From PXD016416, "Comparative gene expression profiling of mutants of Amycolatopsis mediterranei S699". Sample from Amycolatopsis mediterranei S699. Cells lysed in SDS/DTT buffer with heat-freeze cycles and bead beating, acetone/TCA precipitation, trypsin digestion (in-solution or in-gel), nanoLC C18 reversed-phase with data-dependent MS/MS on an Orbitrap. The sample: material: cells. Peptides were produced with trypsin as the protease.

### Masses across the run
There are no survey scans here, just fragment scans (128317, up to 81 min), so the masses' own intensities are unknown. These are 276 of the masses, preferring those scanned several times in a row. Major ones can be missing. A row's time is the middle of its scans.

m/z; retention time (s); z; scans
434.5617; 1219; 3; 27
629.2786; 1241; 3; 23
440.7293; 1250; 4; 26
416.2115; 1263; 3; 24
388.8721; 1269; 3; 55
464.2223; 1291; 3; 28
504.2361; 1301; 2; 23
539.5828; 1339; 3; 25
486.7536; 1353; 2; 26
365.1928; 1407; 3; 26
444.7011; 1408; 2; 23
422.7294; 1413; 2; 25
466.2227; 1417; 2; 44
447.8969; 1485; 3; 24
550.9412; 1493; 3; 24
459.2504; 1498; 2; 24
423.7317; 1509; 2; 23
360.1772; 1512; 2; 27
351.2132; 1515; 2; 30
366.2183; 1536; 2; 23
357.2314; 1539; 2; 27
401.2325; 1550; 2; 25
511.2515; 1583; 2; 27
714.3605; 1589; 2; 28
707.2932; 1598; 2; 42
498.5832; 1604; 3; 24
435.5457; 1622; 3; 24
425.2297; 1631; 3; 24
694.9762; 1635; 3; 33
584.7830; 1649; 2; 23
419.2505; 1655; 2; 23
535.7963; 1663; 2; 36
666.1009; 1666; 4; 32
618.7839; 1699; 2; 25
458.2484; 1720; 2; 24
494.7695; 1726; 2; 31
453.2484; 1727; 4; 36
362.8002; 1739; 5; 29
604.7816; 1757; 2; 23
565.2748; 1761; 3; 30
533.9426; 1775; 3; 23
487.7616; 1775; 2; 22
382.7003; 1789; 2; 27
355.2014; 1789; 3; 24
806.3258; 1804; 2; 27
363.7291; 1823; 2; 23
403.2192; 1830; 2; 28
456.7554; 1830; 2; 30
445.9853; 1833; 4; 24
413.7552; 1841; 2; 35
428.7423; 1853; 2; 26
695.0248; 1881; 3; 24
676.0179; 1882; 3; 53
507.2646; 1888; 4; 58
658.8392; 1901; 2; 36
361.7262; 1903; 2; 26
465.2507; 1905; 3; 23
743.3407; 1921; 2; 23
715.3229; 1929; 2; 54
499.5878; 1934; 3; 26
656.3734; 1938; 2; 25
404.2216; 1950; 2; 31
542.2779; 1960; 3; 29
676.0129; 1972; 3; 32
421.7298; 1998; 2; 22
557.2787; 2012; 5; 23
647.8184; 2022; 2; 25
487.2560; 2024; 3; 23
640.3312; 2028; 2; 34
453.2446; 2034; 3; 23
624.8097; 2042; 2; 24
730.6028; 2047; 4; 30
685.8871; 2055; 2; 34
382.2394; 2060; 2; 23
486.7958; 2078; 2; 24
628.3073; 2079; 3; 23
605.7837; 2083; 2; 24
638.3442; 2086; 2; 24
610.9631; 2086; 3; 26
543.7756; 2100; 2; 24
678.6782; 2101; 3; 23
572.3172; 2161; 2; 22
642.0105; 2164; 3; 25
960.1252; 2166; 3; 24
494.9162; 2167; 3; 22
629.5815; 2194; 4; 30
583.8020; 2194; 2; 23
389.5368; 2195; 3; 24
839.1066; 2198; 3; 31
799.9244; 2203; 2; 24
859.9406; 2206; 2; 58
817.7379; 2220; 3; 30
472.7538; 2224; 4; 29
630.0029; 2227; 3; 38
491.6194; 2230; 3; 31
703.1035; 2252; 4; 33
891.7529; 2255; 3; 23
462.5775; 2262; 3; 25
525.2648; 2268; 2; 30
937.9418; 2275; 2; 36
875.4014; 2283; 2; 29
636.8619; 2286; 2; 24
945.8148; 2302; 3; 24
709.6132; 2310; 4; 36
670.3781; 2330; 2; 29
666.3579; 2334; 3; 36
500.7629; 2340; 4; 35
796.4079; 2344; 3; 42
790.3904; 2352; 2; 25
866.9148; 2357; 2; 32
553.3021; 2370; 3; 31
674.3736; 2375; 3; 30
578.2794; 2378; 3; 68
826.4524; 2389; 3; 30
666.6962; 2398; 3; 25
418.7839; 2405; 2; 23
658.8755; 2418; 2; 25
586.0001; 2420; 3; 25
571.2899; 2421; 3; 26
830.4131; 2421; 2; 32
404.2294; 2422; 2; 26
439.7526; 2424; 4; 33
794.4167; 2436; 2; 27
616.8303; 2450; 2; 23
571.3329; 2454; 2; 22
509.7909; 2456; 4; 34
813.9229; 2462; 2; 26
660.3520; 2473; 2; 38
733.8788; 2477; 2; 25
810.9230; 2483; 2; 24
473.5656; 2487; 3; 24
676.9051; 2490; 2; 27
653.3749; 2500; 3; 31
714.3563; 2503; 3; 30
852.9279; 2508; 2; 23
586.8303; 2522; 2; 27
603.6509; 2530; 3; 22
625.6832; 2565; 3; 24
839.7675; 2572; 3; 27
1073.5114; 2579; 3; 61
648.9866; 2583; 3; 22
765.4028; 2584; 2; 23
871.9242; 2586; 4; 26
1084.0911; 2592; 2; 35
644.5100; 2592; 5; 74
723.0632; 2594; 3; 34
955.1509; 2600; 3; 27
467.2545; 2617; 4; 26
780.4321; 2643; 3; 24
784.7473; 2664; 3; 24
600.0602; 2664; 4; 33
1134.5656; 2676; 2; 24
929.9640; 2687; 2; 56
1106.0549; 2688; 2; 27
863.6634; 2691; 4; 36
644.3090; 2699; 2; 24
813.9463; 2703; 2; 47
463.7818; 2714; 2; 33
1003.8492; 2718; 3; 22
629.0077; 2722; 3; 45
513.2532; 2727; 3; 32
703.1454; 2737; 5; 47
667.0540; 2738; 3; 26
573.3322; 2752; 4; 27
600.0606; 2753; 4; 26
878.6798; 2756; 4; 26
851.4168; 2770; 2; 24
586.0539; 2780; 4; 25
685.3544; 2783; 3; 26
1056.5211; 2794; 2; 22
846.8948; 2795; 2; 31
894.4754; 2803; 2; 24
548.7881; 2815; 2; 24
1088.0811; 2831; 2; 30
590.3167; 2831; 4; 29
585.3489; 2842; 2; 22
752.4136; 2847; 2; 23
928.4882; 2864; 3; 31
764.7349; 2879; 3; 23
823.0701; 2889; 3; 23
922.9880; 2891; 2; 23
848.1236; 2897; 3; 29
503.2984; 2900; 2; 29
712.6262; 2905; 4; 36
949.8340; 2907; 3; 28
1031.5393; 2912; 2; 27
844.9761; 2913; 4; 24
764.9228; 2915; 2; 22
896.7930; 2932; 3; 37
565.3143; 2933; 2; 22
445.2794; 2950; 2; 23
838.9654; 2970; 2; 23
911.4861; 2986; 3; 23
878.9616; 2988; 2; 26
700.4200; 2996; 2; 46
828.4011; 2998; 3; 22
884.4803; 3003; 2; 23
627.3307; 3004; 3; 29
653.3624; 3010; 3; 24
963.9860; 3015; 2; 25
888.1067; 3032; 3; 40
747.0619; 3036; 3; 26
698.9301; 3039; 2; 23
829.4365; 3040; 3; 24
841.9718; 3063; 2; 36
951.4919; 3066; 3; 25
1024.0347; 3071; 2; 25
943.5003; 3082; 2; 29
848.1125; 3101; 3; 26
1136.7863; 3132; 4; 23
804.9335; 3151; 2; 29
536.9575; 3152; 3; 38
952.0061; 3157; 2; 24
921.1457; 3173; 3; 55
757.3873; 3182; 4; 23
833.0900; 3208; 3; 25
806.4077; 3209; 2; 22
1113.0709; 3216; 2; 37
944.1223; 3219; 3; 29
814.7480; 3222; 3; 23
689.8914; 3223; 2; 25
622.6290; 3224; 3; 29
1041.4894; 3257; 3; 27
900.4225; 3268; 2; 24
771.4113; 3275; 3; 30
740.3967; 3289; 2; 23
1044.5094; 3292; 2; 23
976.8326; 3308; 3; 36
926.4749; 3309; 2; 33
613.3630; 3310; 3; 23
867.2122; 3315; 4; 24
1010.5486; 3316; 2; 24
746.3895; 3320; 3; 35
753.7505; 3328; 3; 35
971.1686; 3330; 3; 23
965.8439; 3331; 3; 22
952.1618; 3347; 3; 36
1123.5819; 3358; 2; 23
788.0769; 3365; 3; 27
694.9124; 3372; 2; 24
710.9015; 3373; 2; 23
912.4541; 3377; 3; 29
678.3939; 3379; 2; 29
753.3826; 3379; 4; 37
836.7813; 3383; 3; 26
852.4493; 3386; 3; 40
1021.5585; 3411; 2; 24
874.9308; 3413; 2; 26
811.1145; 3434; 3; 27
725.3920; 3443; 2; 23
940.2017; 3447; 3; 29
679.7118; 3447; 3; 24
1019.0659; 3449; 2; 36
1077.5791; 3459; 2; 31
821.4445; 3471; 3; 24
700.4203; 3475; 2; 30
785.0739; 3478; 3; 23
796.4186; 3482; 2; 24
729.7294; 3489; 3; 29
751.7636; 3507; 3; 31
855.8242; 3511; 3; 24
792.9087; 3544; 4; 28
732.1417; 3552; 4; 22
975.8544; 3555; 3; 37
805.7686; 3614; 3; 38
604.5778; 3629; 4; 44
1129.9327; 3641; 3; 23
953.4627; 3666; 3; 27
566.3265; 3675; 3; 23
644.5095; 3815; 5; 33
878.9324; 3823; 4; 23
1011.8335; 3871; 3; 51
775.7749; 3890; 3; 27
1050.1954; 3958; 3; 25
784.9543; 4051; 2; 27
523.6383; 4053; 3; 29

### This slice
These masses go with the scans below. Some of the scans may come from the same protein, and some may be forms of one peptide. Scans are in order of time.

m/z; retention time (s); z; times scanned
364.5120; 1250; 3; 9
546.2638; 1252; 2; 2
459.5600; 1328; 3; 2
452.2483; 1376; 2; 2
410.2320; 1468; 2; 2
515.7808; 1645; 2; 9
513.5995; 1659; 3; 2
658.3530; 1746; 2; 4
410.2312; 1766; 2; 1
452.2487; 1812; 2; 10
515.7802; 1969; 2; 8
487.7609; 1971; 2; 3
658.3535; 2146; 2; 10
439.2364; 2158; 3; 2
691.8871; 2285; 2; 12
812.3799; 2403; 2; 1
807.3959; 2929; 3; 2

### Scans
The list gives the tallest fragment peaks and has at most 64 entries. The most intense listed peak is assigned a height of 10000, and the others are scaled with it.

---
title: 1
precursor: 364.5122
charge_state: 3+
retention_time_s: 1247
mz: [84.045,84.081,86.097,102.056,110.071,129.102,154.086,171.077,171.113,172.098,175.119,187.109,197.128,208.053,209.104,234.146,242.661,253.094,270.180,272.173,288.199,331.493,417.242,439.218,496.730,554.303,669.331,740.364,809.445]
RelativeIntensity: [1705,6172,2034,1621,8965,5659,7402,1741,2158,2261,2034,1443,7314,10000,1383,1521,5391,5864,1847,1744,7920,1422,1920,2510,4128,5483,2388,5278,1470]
First choice: VDHADHELR, probability 99%
Assigned peaks:
mz,ion
84.045,immonium E-H2O
86.097,immonium L/I
102.056,immonium E
110.071,immonium H
175.119,y1
187.109,a2
288.199,y2
417.242,y3
439.218,y7²⁺
496.730,y8²⁺
554.303,y4
669.331,y5
740.364,y6

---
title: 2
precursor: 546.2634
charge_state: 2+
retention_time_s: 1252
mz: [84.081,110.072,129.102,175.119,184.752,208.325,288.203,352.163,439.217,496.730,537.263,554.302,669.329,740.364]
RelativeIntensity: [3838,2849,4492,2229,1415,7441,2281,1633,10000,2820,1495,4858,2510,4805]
The same neutral mass as scan 1, at another charge and at about the same time. Recurring here: that scan's y1, y2, y4, y5, y6, y7²⁺ and y8²⁺.
First choice: VDHADHELR, probability 99%
Assigned peaks:
mz,ion
110.072,immonium H
175.119,y1
288.203,y2
352.163,b3
439.217,y7²⁺
496.730,y8²⁺
537.263,p-H2O²⁺
554.302,y4
669.329,y5
740.364,y6

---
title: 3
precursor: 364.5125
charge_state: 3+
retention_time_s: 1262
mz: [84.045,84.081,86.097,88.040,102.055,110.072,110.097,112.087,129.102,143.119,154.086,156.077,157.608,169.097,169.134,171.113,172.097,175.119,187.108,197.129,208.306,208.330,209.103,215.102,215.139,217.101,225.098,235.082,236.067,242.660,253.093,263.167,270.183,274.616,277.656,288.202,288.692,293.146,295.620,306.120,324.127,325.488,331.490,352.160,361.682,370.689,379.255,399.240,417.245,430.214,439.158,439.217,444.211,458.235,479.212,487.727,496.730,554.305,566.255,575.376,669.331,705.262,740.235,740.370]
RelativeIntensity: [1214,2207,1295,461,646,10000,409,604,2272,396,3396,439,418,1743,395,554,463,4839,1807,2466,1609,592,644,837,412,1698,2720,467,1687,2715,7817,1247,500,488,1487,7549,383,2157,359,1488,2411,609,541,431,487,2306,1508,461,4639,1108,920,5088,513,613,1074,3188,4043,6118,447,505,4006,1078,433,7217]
Same precursor as scan 1 and at about the same time. The peaks in common include scan 1's y1, y2, y3, y4, y5, y6, y7²⁺ and y8²⁺.
First choice: VDHADHELR, probability 99%
Assigned peaks:
mz,ion
84.045,immonium E-H2O
86.097,immonium L/I
88.040,immonium D
102.055,immonium E
110.072,immonium H
112.087,immonium R-NH3
175.119,y1
187.108,a2
209.103,int HA
215.102,b2
225.098,int DH-CO
253.093,int DH
277.656,y4²⁺
288.202,y2
293.146,y7³⁺
331.490,y8³⁺
352.160,b3
361.682,y6-H2O²⁺
370.689,y6²⁺
417.245,y3
430.214,y7-H2O²⁺
439.158,int DHAD
439.217,y7²⁺
487.727,y8-H2O²⁺
496.730,y8²⁺
554.305,y4
669.331,y5
740.370,y6

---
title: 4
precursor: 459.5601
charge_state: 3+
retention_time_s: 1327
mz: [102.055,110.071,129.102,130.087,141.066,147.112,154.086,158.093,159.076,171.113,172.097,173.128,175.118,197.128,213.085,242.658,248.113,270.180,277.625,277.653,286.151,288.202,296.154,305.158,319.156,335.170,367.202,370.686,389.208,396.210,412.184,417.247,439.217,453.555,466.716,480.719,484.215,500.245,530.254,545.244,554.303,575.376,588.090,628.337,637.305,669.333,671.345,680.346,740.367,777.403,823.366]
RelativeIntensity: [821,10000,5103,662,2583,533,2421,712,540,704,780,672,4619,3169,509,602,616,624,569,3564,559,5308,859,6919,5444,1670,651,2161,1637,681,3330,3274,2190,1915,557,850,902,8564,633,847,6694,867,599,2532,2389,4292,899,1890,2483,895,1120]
Against scan 3, the neutral mass is about 285.14 Da heavier. Recurring here: scan 3's y2, y3, y4, y4²⁺, y5, y6, y6²⁺ and y7²⁺. Moved by the same mass: that scan's b2 to 500.245 (b4 here), b3 to 637.305 (b5 here).
First choice: ERVDHADHELR, probability 99%
Assigned peaks:
mz,ion
102.055,a1
110.071,immonium H
158.093,y1-NH3
175.118,y1
277.653,y4²⁺
286.151,b2
288.202,y2
319.156,b5²⁺
335.170,y5²⁺
370.686,y6²⁺
412.184,b7²⁺
417.247,y3
439.217,y7²⁺
453.555,p-H2O³⁺
480.719,b8²⁺
500.245,b4
545.244,b9²⁺
554.303,y4
637.305,b5
669.333,y5
740.367,y6
823.366,b7

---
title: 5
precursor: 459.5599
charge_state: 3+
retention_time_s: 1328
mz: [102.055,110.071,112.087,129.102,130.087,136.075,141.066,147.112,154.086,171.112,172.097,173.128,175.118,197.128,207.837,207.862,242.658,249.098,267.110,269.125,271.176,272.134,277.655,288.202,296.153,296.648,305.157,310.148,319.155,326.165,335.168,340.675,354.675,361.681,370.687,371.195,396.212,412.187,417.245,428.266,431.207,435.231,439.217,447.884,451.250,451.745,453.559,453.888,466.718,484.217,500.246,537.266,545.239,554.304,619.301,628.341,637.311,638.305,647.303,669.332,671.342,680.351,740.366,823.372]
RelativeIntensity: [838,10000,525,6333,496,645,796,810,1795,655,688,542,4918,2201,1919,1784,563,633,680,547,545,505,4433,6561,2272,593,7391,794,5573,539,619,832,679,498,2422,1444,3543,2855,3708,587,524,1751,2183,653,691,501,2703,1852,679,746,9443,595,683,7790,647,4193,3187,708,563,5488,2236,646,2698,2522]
The same precursor as scan 4 and at about the same time. The peaks in common include that scan's y3, y4, y4²⁺, y5, y5²⁺, y6, y6²⁺ and y7²⁺.
First choice: ERVDHADHELR, probability 99%
Assigned peaks:
mz,ion
102.055,a1
110.071,immonium H
112.087,immonium R-NH3
175.118,y1
249.098,int HE-H2O
267.110,int HE
269.125,b2-NH3
271.176,y2-NH3
277.655,y4²⁺
288.202,y2
310.148,b5-H2O²⁺
319.155,b5²⁺
326.165,y5-H2O²⁺
335.168,y5²⁺
354.675,b6²⁺
361.681,y6-H2O²⁺
370.687,y6²⁺
412.187,b7²⁺
417.245,y3
439.217,y7²⁺
453.559,p-H2O³⁺
453.888,p-NH3³⁺
500.246,b4
545.239,b9²⁺
554.304,y4
669.332,y5
740.366,y6
823.372,b7

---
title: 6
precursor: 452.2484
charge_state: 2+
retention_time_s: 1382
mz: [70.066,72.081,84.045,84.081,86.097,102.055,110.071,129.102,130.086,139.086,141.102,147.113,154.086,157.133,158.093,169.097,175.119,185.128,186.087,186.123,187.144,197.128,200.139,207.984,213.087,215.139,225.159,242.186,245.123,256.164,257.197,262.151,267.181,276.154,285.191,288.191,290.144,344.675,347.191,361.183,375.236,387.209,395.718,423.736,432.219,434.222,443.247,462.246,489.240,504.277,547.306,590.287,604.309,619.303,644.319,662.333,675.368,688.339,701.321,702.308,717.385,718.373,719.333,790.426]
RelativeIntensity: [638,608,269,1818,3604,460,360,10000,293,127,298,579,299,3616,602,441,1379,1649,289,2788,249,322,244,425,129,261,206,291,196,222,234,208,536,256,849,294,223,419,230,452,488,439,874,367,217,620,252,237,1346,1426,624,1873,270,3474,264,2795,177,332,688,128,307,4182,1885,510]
First choice: GKVDELSR, probability 99%
Assigned peaks:
mz,ion
72.081,immonium V
84.045,immonium E-H2O
84.081,immonium K-NH3
86.097,immonium L/I
102.055,immonium E
158.093,y1-NH3
169.097,b2-NH3
175.119,y1
186.123,b2
245.123,y2-NH3
257.197,a3
262.151,y2
267.181,b3-H2O
285.191,b3
375.236,y3
423.736,y7²⁺
504.277,y4
619.303,y5
718.373,y6
Another precursor seems to contribute: LKDLSAEK (2+), giving y1 147.113, b2 242.186, y2 276.154, y3 347.191, y4 434.222, y5 547.306, y6 662.333, y7 790.426

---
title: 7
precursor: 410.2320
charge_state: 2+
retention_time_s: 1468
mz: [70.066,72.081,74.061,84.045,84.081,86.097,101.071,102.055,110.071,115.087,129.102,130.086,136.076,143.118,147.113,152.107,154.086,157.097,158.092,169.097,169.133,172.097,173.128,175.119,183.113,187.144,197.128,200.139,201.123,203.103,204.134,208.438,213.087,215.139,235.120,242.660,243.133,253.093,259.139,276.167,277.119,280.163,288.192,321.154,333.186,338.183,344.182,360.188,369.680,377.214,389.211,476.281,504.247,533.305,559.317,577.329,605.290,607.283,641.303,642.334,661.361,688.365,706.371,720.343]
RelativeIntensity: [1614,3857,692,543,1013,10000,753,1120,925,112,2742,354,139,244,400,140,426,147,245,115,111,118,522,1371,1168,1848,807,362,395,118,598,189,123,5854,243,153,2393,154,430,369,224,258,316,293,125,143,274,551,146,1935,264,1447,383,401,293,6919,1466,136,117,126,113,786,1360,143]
First choice: LETVTTR, probability 99%
Assigned peaks:
mz,ion
72.081,immonium V
74.061,immonium T
84.045,immonium E-H2O
86.097,immonium L/I
102.055,immonium E
158.092,y1-NH3
173.128,int TV-CO
175.119,y1
183.113,int TV-H2O
201.123,int TV
203.103,int TT
215.139,a2
243.133,b2
259.139,y2-NH3
276.167,y2
280.163,y5-H2O²⁺
344.182,b3
360.188,y3-NH3
377.214,y3
476.281,y4
559.317,y5-H2O
577.329,y5
688.365,y6-H2O
706.371,y6

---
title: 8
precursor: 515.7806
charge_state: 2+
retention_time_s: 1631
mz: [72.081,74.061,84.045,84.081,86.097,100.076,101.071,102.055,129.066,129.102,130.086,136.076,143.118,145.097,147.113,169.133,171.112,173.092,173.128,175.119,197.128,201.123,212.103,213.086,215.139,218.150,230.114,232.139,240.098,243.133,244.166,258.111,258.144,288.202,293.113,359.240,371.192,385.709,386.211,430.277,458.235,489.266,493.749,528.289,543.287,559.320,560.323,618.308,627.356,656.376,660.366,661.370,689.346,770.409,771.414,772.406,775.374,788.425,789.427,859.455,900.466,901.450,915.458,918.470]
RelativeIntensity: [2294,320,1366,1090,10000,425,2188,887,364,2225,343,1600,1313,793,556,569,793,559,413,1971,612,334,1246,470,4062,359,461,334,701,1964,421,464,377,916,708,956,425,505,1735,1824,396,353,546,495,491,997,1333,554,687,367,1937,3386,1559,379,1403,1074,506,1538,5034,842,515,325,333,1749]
First choice: IEQTEAALR, probability 99%
Assigned peaks:
mz,ion
74.061,immonium T
84.045,immonium E-H2O
86.097,immonium L/I
101.071,immonium Q
102.055,immonium E
175.119,y1
215.139,a2
243.133,b2
288.202,y2
359.240,y3
371.192,b3
385.709,y7-H2O²⁺
430.277,y4
559.320,y5
660.366,y6
770.409,y7-H2O
788.425,y7

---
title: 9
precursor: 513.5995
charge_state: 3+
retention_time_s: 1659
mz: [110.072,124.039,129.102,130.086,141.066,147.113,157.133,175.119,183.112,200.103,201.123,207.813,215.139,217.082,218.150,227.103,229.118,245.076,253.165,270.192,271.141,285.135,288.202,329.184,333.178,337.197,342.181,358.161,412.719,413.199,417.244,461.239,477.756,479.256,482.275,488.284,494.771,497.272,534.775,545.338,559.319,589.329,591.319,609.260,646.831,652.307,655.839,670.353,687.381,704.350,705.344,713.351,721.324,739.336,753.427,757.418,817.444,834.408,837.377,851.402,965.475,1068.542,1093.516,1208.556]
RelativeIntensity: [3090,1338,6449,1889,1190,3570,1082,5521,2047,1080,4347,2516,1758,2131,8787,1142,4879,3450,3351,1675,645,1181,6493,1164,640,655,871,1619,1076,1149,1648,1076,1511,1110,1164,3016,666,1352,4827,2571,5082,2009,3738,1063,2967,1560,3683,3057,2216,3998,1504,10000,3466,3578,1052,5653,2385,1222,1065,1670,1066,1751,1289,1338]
First choice: IDELGGHLDKQDAK, probability 99%
Assigned peaks:
mz,ion
110.072,immonium H
129.102,y1-H2O
130.086,y1-NH3
147.113,y1
201.123,a2
217.082,int DE-CO
218.150,y2
229.118,b2
245.076,int DE
333.178,y3
358.161,b3
461.239,y4
477.756,y8²⁺
534.775,y10²⁺
589.329,y5
591.319,y11²⁺
646.831,y12-H2O²⁺
655.839,y12²⁺
704.350,y6
713.351,y13²⁺
817.444,y7
1068.542,y10

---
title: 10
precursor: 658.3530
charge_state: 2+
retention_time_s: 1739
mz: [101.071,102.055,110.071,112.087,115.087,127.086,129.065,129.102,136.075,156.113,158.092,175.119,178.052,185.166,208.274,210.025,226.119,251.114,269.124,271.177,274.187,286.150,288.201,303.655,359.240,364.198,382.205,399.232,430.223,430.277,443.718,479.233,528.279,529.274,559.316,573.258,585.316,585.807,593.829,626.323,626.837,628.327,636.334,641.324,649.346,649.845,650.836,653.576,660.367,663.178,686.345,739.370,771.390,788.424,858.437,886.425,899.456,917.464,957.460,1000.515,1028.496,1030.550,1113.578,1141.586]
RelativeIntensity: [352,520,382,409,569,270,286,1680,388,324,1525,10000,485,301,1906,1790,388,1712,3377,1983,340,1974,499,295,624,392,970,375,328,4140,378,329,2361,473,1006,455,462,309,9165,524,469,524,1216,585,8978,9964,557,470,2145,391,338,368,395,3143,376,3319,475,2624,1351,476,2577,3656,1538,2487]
Compared with scan 8, this peptide measures about 285.14 Da heavier. The peaks in common include scan 8's y1, y2, y3, y4, y5, y6 and y7. Shifted by that mass: scan 8's b2 to 528.279 (b4 here).
First choice: ERIEQTEAALR, probability 99%
Assigned peaks:
mz,ion
101.071,immonium Q
102.055,a1
112.087,immonium R-NH3
158.092,y1-NH3
175.119,y1
269.124,b2-NH3
271.177,y2-NH3
286.150,b2
288.201,y2
359.240,y3
382.205,b3-NH3
399.232,b3
430.277,y4
443.718,b7²⁺
479.233,b8²⁺
528.279,b4
559.316,y5
585.316,y10-NH3²⁺
593.829,y10²⁺
649.346,p-H2O²⁺
649.845,p-NH3²⁺
660.367,y6
739.370,b6-H2O
771.390,y7-NH3
788.424,y7
886.425,b7
899.456,y8-H2O
917.464,y8
957.460,b8
1028.496,b9
1030.550,y9
1141.586,b10

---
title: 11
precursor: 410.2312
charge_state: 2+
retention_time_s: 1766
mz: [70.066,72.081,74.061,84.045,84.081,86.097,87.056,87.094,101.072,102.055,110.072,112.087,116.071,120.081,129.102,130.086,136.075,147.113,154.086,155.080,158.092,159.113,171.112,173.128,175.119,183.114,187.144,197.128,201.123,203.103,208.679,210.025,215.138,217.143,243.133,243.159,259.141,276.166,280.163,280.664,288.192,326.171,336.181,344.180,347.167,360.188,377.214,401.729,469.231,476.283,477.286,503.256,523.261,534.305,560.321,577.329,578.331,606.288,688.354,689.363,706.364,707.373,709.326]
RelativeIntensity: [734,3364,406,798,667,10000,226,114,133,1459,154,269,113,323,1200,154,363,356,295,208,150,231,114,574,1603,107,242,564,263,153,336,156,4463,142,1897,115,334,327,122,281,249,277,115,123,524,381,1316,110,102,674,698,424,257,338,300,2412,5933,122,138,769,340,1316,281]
Same precursor as scan 7, but 5 min later. The peaks in common include that scan's b2, b3, y1, y2, y3, y4, y5 and y6.
First choice: LETVTTR, probability 99%
Assigned peaks:
mz,ion
72.081,immonium V
74.061,immonium T
84.045,immonium E-H2O
86.097,immonium L/I
102.055,immonium E
112.087,immonium R-NH3
158.092,y1-NH3
173.128,int TV-CO
175.119,y1
183.114,int TV-H2O
201.123,int TV
203.103,int TT
215.138,a2
243.133,b2
259.141,y2-NH3
276.166,y2
280.163,y5-H2O²⁺
326.171,b3-H2O
344.180,b3
360.188,y3-NH3
377.214,y3
476.283,y4
577.329,y5
688.354,y6-H2O
706.364,y6

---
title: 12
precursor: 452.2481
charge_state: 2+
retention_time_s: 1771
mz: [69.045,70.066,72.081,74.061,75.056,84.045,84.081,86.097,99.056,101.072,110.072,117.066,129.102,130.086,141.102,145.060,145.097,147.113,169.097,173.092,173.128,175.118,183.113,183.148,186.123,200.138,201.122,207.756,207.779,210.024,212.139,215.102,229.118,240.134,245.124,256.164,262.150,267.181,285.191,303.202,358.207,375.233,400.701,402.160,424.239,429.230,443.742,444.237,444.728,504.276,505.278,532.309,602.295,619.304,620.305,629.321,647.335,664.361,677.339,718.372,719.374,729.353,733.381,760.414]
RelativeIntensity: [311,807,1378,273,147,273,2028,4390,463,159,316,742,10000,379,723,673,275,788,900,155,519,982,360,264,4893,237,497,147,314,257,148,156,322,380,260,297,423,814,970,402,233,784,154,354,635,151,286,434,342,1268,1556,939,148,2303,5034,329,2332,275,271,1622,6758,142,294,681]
Same precursor as scan 6, but 6 min later. Recurring here: that scan's b2, b3, y1, y2, y3, y4, y5 and y6.
First choice: GKVDELSR, probability 99%
Assigned peaks:
mz,ion
72.081,immonium V
84.045,immonium E-H2O
84.081,immonium K-NH3
86.097,immonium L/I
169.097,b2-NH3
175.118,y1
186.123,b2
245.124,y2-NH3
262.150,y2
267.181,b3-H2O
285.191,b3
358.207,y3-NH3
375.233,y3
504.276,y4
619.304,y5
718.372,y6
Another precursor seems to contribute: GSLDTQGVK (2+), giving b2 145.060, y1 147.113, y3 303.202, y5 532.309, y6 647.335, y7 760.414

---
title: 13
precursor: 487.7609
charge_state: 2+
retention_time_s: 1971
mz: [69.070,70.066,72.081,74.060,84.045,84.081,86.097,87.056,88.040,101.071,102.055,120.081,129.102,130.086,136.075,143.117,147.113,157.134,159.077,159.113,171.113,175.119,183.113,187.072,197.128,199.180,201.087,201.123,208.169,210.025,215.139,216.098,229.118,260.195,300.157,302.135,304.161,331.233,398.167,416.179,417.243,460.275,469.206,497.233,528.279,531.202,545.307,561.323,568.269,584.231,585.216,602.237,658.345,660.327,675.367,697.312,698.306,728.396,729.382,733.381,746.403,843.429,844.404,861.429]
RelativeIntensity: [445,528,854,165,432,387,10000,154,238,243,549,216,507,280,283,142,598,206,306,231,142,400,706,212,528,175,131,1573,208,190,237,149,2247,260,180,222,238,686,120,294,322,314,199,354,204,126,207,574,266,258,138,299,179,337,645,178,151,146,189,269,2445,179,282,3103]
First choice: IDANTEALK, probability 99%
Assigned peaks:
mz,ion
74.060,immonium T
84.045,immonium E-H2O
84.081,immonium K-NH3
86.097,immonium L/I
87.056,immonium N
88.040,immonium D
102.055,immonium E
129.102,y1-H2O
130.086,y1-NH3
147.113,y1
159.077,int DA-CO
187.072,int DA
201.087,int EA
201.123,a2
216.098,int NT
229.118,b2
260.195,y2
300.157,b3
302.135,int TEA
331.233,y3
416.179,int ANTE
460.275,y4
497.233,b5-H2O
561.323,y5
658.345,y6-NH3
675.367,y6
697.312,b7-H2O
728.396,y7-H2O
729.382,y7-NH3
746.403,y7
844.404,y8-NH3
861.429,y8

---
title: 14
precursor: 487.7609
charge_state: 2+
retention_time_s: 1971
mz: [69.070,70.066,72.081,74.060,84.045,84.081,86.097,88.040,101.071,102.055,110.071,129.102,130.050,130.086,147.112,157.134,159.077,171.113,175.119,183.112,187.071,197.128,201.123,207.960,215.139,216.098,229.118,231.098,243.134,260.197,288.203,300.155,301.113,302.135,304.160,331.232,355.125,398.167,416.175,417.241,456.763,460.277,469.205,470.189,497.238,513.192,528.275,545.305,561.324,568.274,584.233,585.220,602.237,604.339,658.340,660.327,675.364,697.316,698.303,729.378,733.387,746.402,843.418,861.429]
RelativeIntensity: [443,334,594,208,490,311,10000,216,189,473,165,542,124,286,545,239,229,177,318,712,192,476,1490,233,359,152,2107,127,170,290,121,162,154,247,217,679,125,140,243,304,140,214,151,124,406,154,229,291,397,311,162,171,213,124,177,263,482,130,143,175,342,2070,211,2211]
Same precursor as scan 13 and at about the same time. The peaks in common include that scan's y1, y2, y3, y4, y5, y6, y7 and y8.
First choice: IDANTEALK, probability 99%
Assigned peaks:
mz,ion
74.060,immonium T
84.045,immonium E-H2O
84.081,immonium K-NH3
86.097,immonium L/I
88.040,immonium D
102.055,immonium E
129.102,y1-H2O
130.086,y1-NH3
147.112,y1
159.077,int DA-CO
187.071,int DA
201.123,a2
216.098,int NT
229.118,b2
231.098,int TE
260.197,y2
300.155,b3
301.113,int DAN
302.135,int TEA
331.232,y3
416.175,int ANTE
460.277,y4
497.238,b5-H2O
561.324,y5
658.340,y6-NH3
675.364,y6
697.316,b7-H2O
698.303,b7-NH3
729.378,y7-NH3
746.402,y7
843.418,y8-H2O
861.429,y8

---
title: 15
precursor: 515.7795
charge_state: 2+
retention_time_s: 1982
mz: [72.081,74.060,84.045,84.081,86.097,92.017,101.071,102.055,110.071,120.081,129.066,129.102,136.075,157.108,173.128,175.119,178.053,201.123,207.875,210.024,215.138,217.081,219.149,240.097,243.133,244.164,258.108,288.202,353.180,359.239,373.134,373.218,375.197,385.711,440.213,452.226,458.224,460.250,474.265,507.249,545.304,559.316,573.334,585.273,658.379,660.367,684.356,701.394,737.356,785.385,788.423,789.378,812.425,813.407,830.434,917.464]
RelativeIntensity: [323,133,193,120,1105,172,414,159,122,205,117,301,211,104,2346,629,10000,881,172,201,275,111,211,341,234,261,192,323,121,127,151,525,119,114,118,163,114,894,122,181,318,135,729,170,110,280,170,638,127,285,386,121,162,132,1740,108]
The same precursor as scan 8, but 6 min later. The peaks in common include scan 8's b2, y1, y2, y3, y5, y6 and y7.
First choice: IEQTEAALR, probability 90%
Assigned peaks:
mz,ion
74.060,immonium T
84.045,immonium E-H2O
86.097,immonium L/I
101.071,immonium Q
102.055,immonium E
157.108,y1-H2O
175.119,y1
215.138,a2
243.133,b2
288.202,y2
353.180,b3-H2O
359.239,y3
385.711,y7-H2O²⁺
559.316,y5
660.367,y6
788.423,y7
917.464,y8
Another precursor seems to contribute: DEQIAVAER (2+), giving b3 373.134, y3 375.197, y4 474.265, y5 545.304

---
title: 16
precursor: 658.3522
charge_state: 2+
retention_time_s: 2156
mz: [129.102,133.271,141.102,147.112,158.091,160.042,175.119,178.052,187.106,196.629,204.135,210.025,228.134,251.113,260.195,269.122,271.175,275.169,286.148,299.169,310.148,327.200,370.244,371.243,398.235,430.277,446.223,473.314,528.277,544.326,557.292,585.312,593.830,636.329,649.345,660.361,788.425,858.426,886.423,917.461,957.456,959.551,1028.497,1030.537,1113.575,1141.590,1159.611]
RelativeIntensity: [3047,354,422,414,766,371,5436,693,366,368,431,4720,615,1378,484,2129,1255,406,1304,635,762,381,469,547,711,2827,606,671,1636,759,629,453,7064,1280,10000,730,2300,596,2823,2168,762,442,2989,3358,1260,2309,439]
Same precursor as scan 10, but 7 min later. Shared peaks include that scan's b10, y1, y4, y6, y7, y8, y9 and y10²⁺.
First choice: ERIEQTEAALR, probability 99%
Assigned peaks:
mz,ion
158.091,y1-NH3
175.119,y1
269.122,b2-NH3
271.175,y2-NH3
286.148,b2
371.243,a3
430.277,y4
528.277,b4
585.312,y10-NH3²⁺
593.830,y10²⁺
649.345,p-H2O²⁺
660.361,y6
788.425,y7
858.426,a7
886.423,b7
917.461,y8
957.456,b8
1028.497,b9
1030.537,y9
1141.590,b10

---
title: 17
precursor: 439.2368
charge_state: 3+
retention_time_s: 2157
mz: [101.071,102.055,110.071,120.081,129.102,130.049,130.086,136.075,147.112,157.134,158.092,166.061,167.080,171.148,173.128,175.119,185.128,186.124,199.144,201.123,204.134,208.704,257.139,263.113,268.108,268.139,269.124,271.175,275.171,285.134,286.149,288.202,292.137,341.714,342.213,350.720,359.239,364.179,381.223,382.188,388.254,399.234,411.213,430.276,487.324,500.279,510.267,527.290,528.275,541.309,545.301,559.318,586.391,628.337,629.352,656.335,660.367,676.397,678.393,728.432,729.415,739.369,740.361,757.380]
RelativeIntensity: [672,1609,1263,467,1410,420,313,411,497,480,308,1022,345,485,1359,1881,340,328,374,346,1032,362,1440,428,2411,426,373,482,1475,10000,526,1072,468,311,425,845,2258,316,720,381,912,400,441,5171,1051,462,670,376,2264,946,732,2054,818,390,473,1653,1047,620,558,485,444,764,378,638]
Same neutral mass as scan 16, at another charge and at about the same time. Shared peaks include that scan's b2, b4, y1, y4 and y6.
First choice: ERIEQTEAALR, probability 99%
Assigned peaks:
mz,ion
101.071,immonium Q
102.055,a1
157.134,int AL-CO
158.092,y1-NH3
175.119,y1
185.128,int AL
268.139,b2-H2O
269.124,b2-NH3
271.175,y2-NH3
286.149,b2
288.202,y2
342.213,y3-NH3
359.239,y3
381.223,b3-H2O
399.234,b3
430.276,y4
500.279,a4
510.267,b4-H2O
527.290,int RIEQ
528.275,b4
541.309,y5-H2O
559.318,y5
628.337,a5
656.335,b5
660.367,y6
739.369,b6-H2O
740.361,b6-NH3
757.380,b6
Another precursor seems to contribute: VKKGDTVVVIAGK (3+), giving y1 147.112, y2 204.134, y3 275.171, y4 388.254, y5 487.324, y6 586.391, b7 728.432

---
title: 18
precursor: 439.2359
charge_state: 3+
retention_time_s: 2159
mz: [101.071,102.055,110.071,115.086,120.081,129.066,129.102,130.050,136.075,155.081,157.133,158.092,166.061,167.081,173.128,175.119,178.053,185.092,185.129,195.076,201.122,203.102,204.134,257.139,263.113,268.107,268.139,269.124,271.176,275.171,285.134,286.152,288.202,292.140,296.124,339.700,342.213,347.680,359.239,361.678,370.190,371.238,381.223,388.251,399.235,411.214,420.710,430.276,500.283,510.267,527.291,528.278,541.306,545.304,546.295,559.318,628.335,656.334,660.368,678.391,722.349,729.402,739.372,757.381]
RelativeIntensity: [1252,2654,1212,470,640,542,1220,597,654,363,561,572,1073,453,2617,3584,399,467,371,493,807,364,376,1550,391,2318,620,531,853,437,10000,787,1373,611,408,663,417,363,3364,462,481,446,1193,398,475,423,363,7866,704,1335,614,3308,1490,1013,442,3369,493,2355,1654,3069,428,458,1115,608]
The same precursor as scan 17 and at about the same time. The peaks in common include scan 17's b5, b6, y1, y2, y3, y4, y5 and y6.
First choice: ERIEQTEAALR, probability 99%
Assigned peaks:
mz,ion
101.071,immonium Q
102.055,a1
157.133,int AL-CO
158.092,y1-NH3
175.119,y1
185.129,int AL
268.139,b2-H2O
269.124,b2-NH3
271.176,y2-NH3
286.152,b2
288.202,y2
342.213,y3-NH3
359.239,y3
370.190,b6-H2O²⁺
371.238,a3
381.223,b3-H2O
399.235,b3
430.276,y4
500.283,a4
510.267,b4-H2O
527.291,int RIEQ
528.278,b4
541.306,y5-H2O
559.318,y5
628.335,a5
656.334,b5
660.368,y6
739.372,b6-H2O
757.381,b6

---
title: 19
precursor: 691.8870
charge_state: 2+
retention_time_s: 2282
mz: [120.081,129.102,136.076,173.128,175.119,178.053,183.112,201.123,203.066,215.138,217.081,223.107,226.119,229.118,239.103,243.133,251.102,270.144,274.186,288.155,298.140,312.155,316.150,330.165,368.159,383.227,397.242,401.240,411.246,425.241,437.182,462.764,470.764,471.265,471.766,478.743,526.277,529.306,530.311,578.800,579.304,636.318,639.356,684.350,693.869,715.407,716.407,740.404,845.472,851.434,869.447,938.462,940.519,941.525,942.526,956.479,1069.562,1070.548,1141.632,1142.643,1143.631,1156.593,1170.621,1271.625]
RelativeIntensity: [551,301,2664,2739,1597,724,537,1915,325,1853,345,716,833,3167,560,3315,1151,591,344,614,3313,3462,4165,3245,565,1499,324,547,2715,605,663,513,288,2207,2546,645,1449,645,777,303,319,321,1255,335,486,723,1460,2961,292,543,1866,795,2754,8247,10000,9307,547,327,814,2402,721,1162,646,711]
First choice: IESLPQSVTGPVR, probability 99%
Assigned peaks:
mz,ion
175.119,y1
215.138,a2
243.133,b2
274.186,y2
312.155,b3-H2O
330.165,b3
425.241,b4-H2O
470.764,y9²⁺
529.306,y5
715.407,y7
940.519,y9

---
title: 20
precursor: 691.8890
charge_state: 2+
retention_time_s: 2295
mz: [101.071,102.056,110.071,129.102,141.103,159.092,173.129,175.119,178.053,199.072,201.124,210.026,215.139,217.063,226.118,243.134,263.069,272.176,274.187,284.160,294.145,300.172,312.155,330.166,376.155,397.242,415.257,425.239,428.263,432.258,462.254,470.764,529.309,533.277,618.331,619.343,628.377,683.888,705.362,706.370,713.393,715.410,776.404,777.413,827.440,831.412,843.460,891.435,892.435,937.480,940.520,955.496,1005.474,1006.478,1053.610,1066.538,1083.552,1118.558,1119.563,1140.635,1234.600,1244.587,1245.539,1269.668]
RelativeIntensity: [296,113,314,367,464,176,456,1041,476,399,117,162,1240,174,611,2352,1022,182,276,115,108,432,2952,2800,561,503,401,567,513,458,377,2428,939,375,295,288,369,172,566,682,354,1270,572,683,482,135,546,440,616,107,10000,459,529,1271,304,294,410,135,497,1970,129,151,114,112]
Same precursor as scan 19 and at about the same time. The peaks in common include that scan's b2, b3, y1, y2, y5, y7, y9 and y9²⁺.
First choice: IESLPQSVTGPVR, probability 99%
Assigned peaks:
mz,ion
101.071,immonium Q
102.056,immonium E
173.129,int SL-CO
175.119,y1
201.124,int SL
215.139,a2
226.118,int PQ
243.134,b2
274.187,y2
312.155,b3-H2O
330.166,b3
425.239,b4-H2O
428.263,y4
462.254,y9-NH3²⁺
470.764,y9²⁺
529.309,y5
628.377,y6
715.410,y7
843.460,y8
940.520,y9
1053.610,y10
1140.635,y11
1269.668,y12
Another precursor seems to contribute: M(ox)DLNDASWSAVR (2+), giving b2 263.069, b3 376.155, y4 432.258, y5 618.331, y7 776.404, y8 891.435, y9 1005.474, y10 1118.558

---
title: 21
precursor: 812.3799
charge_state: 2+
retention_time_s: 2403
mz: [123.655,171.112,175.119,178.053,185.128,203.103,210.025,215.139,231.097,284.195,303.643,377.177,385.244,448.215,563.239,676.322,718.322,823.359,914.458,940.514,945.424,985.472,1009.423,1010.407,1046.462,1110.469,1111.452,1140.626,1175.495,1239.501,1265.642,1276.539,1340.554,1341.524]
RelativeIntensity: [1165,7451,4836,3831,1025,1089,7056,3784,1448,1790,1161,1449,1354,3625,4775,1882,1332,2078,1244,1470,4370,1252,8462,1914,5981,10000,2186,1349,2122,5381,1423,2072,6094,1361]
First choice: VALTETGEM(ox)IDASDR, probability 99%
Assigned peaks:
mz,ion
171.112,b2
175.119,y1
185.128,int AL
203.103,int TE-CO
215.139,int LT
231.097,int TE
284.195,b3
377.177,y3
385.244,b4
448.215,y4
563.239,y5
676.322,y6
718.322,y13-H2O²⁺
823.359,y7
945.424,y9-CH4SO
1009.423,y9
1110.469,y10
1239.501,y11
1340.554,y12

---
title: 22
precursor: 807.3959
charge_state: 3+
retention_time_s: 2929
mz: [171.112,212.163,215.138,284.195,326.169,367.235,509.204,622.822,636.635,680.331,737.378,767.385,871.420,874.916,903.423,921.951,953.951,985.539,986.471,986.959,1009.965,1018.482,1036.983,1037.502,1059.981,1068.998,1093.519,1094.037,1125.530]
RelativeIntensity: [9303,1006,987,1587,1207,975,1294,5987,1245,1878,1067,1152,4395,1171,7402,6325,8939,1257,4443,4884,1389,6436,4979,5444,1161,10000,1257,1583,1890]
First choice: VALTETGEM(ox)IDASDRLENLGNR, probability 90%
Assigned peaks:
mz,ion
171.112,b2
215.138,int LT
284.195,b3
367.235,b4-H2O
622.822,y11²⁺
680.331,y12²⁺
871.420,y16-CH4SO²⁺
874.916,y15²⁺
903.423,y16²⁺
921.951,y17-CH4SO²⁺
953.951,y17²⁺
986.471,y18-CH4SO²⁺
1009.965,y18-NH3²⁺
1018.482,y18²⁺
1059.981,y19-H2O²⁺
1068.998,y19²⁺
1125.530,y20²⁺

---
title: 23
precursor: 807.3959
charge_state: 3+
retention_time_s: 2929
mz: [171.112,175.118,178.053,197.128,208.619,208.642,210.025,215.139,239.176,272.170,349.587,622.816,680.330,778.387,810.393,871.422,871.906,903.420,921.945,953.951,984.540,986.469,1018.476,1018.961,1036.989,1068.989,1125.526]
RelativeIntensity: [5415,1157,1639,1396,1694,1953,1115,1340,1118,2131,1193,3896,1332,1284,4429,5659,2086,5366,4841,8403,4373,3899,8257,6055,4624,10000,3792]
Same precursor as scan 22 and at about the same time. Shared peaks include that scan's b2, y11²⁺, y12²⁺, y16²⁺, y17²⁺, y18²⁺, y19²⁺ and y20²⁺.
First choice: VALTETGEM(ox)IDASDRLENLGNR, probability 90%
Assigned peaks:
mz,ion
171.112,b2
175.118,y1
197.128,int LT-H2O
215.139,int LT
622.816,y11²⁺
680.330,y12²⁺
778.387,y14-CH4SO²⁺
810.393,y14²⁺
871.422,y16-CH4SO²⁺
903.420,y16²⁺
921.945,y17-CH4SO²⁺
953.951,y17²⁺
986.469,y18-CH4SO²⁺
1018.476,y18²⁺
1036.989,y19-CH4SO²⁺
1068.989,y19²⁺
1125.526,y20²⁺

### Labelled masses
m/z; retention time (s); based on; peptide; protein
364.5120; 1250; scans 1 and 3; VDHADHELR; PA containing protein (A0A9R0U696)
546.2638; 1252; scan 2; VDHADHELR; PA containing protein (A0A9R0U696)
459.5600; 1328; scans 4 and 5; ERVDHADHELR; PA containing protein (A0A9R0U696)
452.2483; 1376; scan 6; GKVDELSR; PA containing protein (A0A9R0U696)
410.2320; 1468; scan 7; LETVTTR; PA containing protein (A0A9R0U696)
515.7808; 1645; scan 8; IEQTEAALR; PA containing protein (A0A9R0U696)
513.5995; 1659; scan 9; IDELGGHLDKQDAK; PA containing protein (A0A9R0U696)
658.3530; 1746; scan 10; ERIEQTEAALR; PA containing protein (A0A9R0U696)
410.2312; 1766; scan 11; LETVTTR; PA containing protein (A0A9R0U696)
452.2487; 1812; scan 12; GKVDELSR; PA containing protein (A0A9R0U696)
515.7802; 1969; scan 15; IEQTEAALR; PA containing protein (A0A9R0U696)
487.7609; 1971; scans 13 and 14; IDANTEALK; PA containing protein (A0A9R0U696)
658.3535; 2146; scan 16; ERIEQTEAALR; PA containing protein (A0A9R0U696)
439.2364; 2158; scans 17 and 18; ERIEQTEAALR; PA containing protein (A0A9R0U696)
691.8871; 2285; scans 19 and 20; IESLPQSVTGPVR; PA containing protein (A0A9R0U696)
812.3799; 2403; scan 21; VALTETGEM(ox)IDASDR; PA containing protein (A0A9R0U696)
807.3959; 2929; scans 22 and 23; VALTETGEM(ox)IDASDRLENLGNR; PA containing protein (A0A9R0U696)

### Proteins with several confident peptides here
- Scans 1, 2, 3, 4, 5, 6, 7, 8, 9, 10, 11, 12, 13, 14, 15, 16, 17, 18, 19, 20, 21, 22 and 23: 11 peptides of PA containing protein (RAM_04395, A0A9R0U696). These scans cover residues 140-196 and 213-250 of its 374 residues.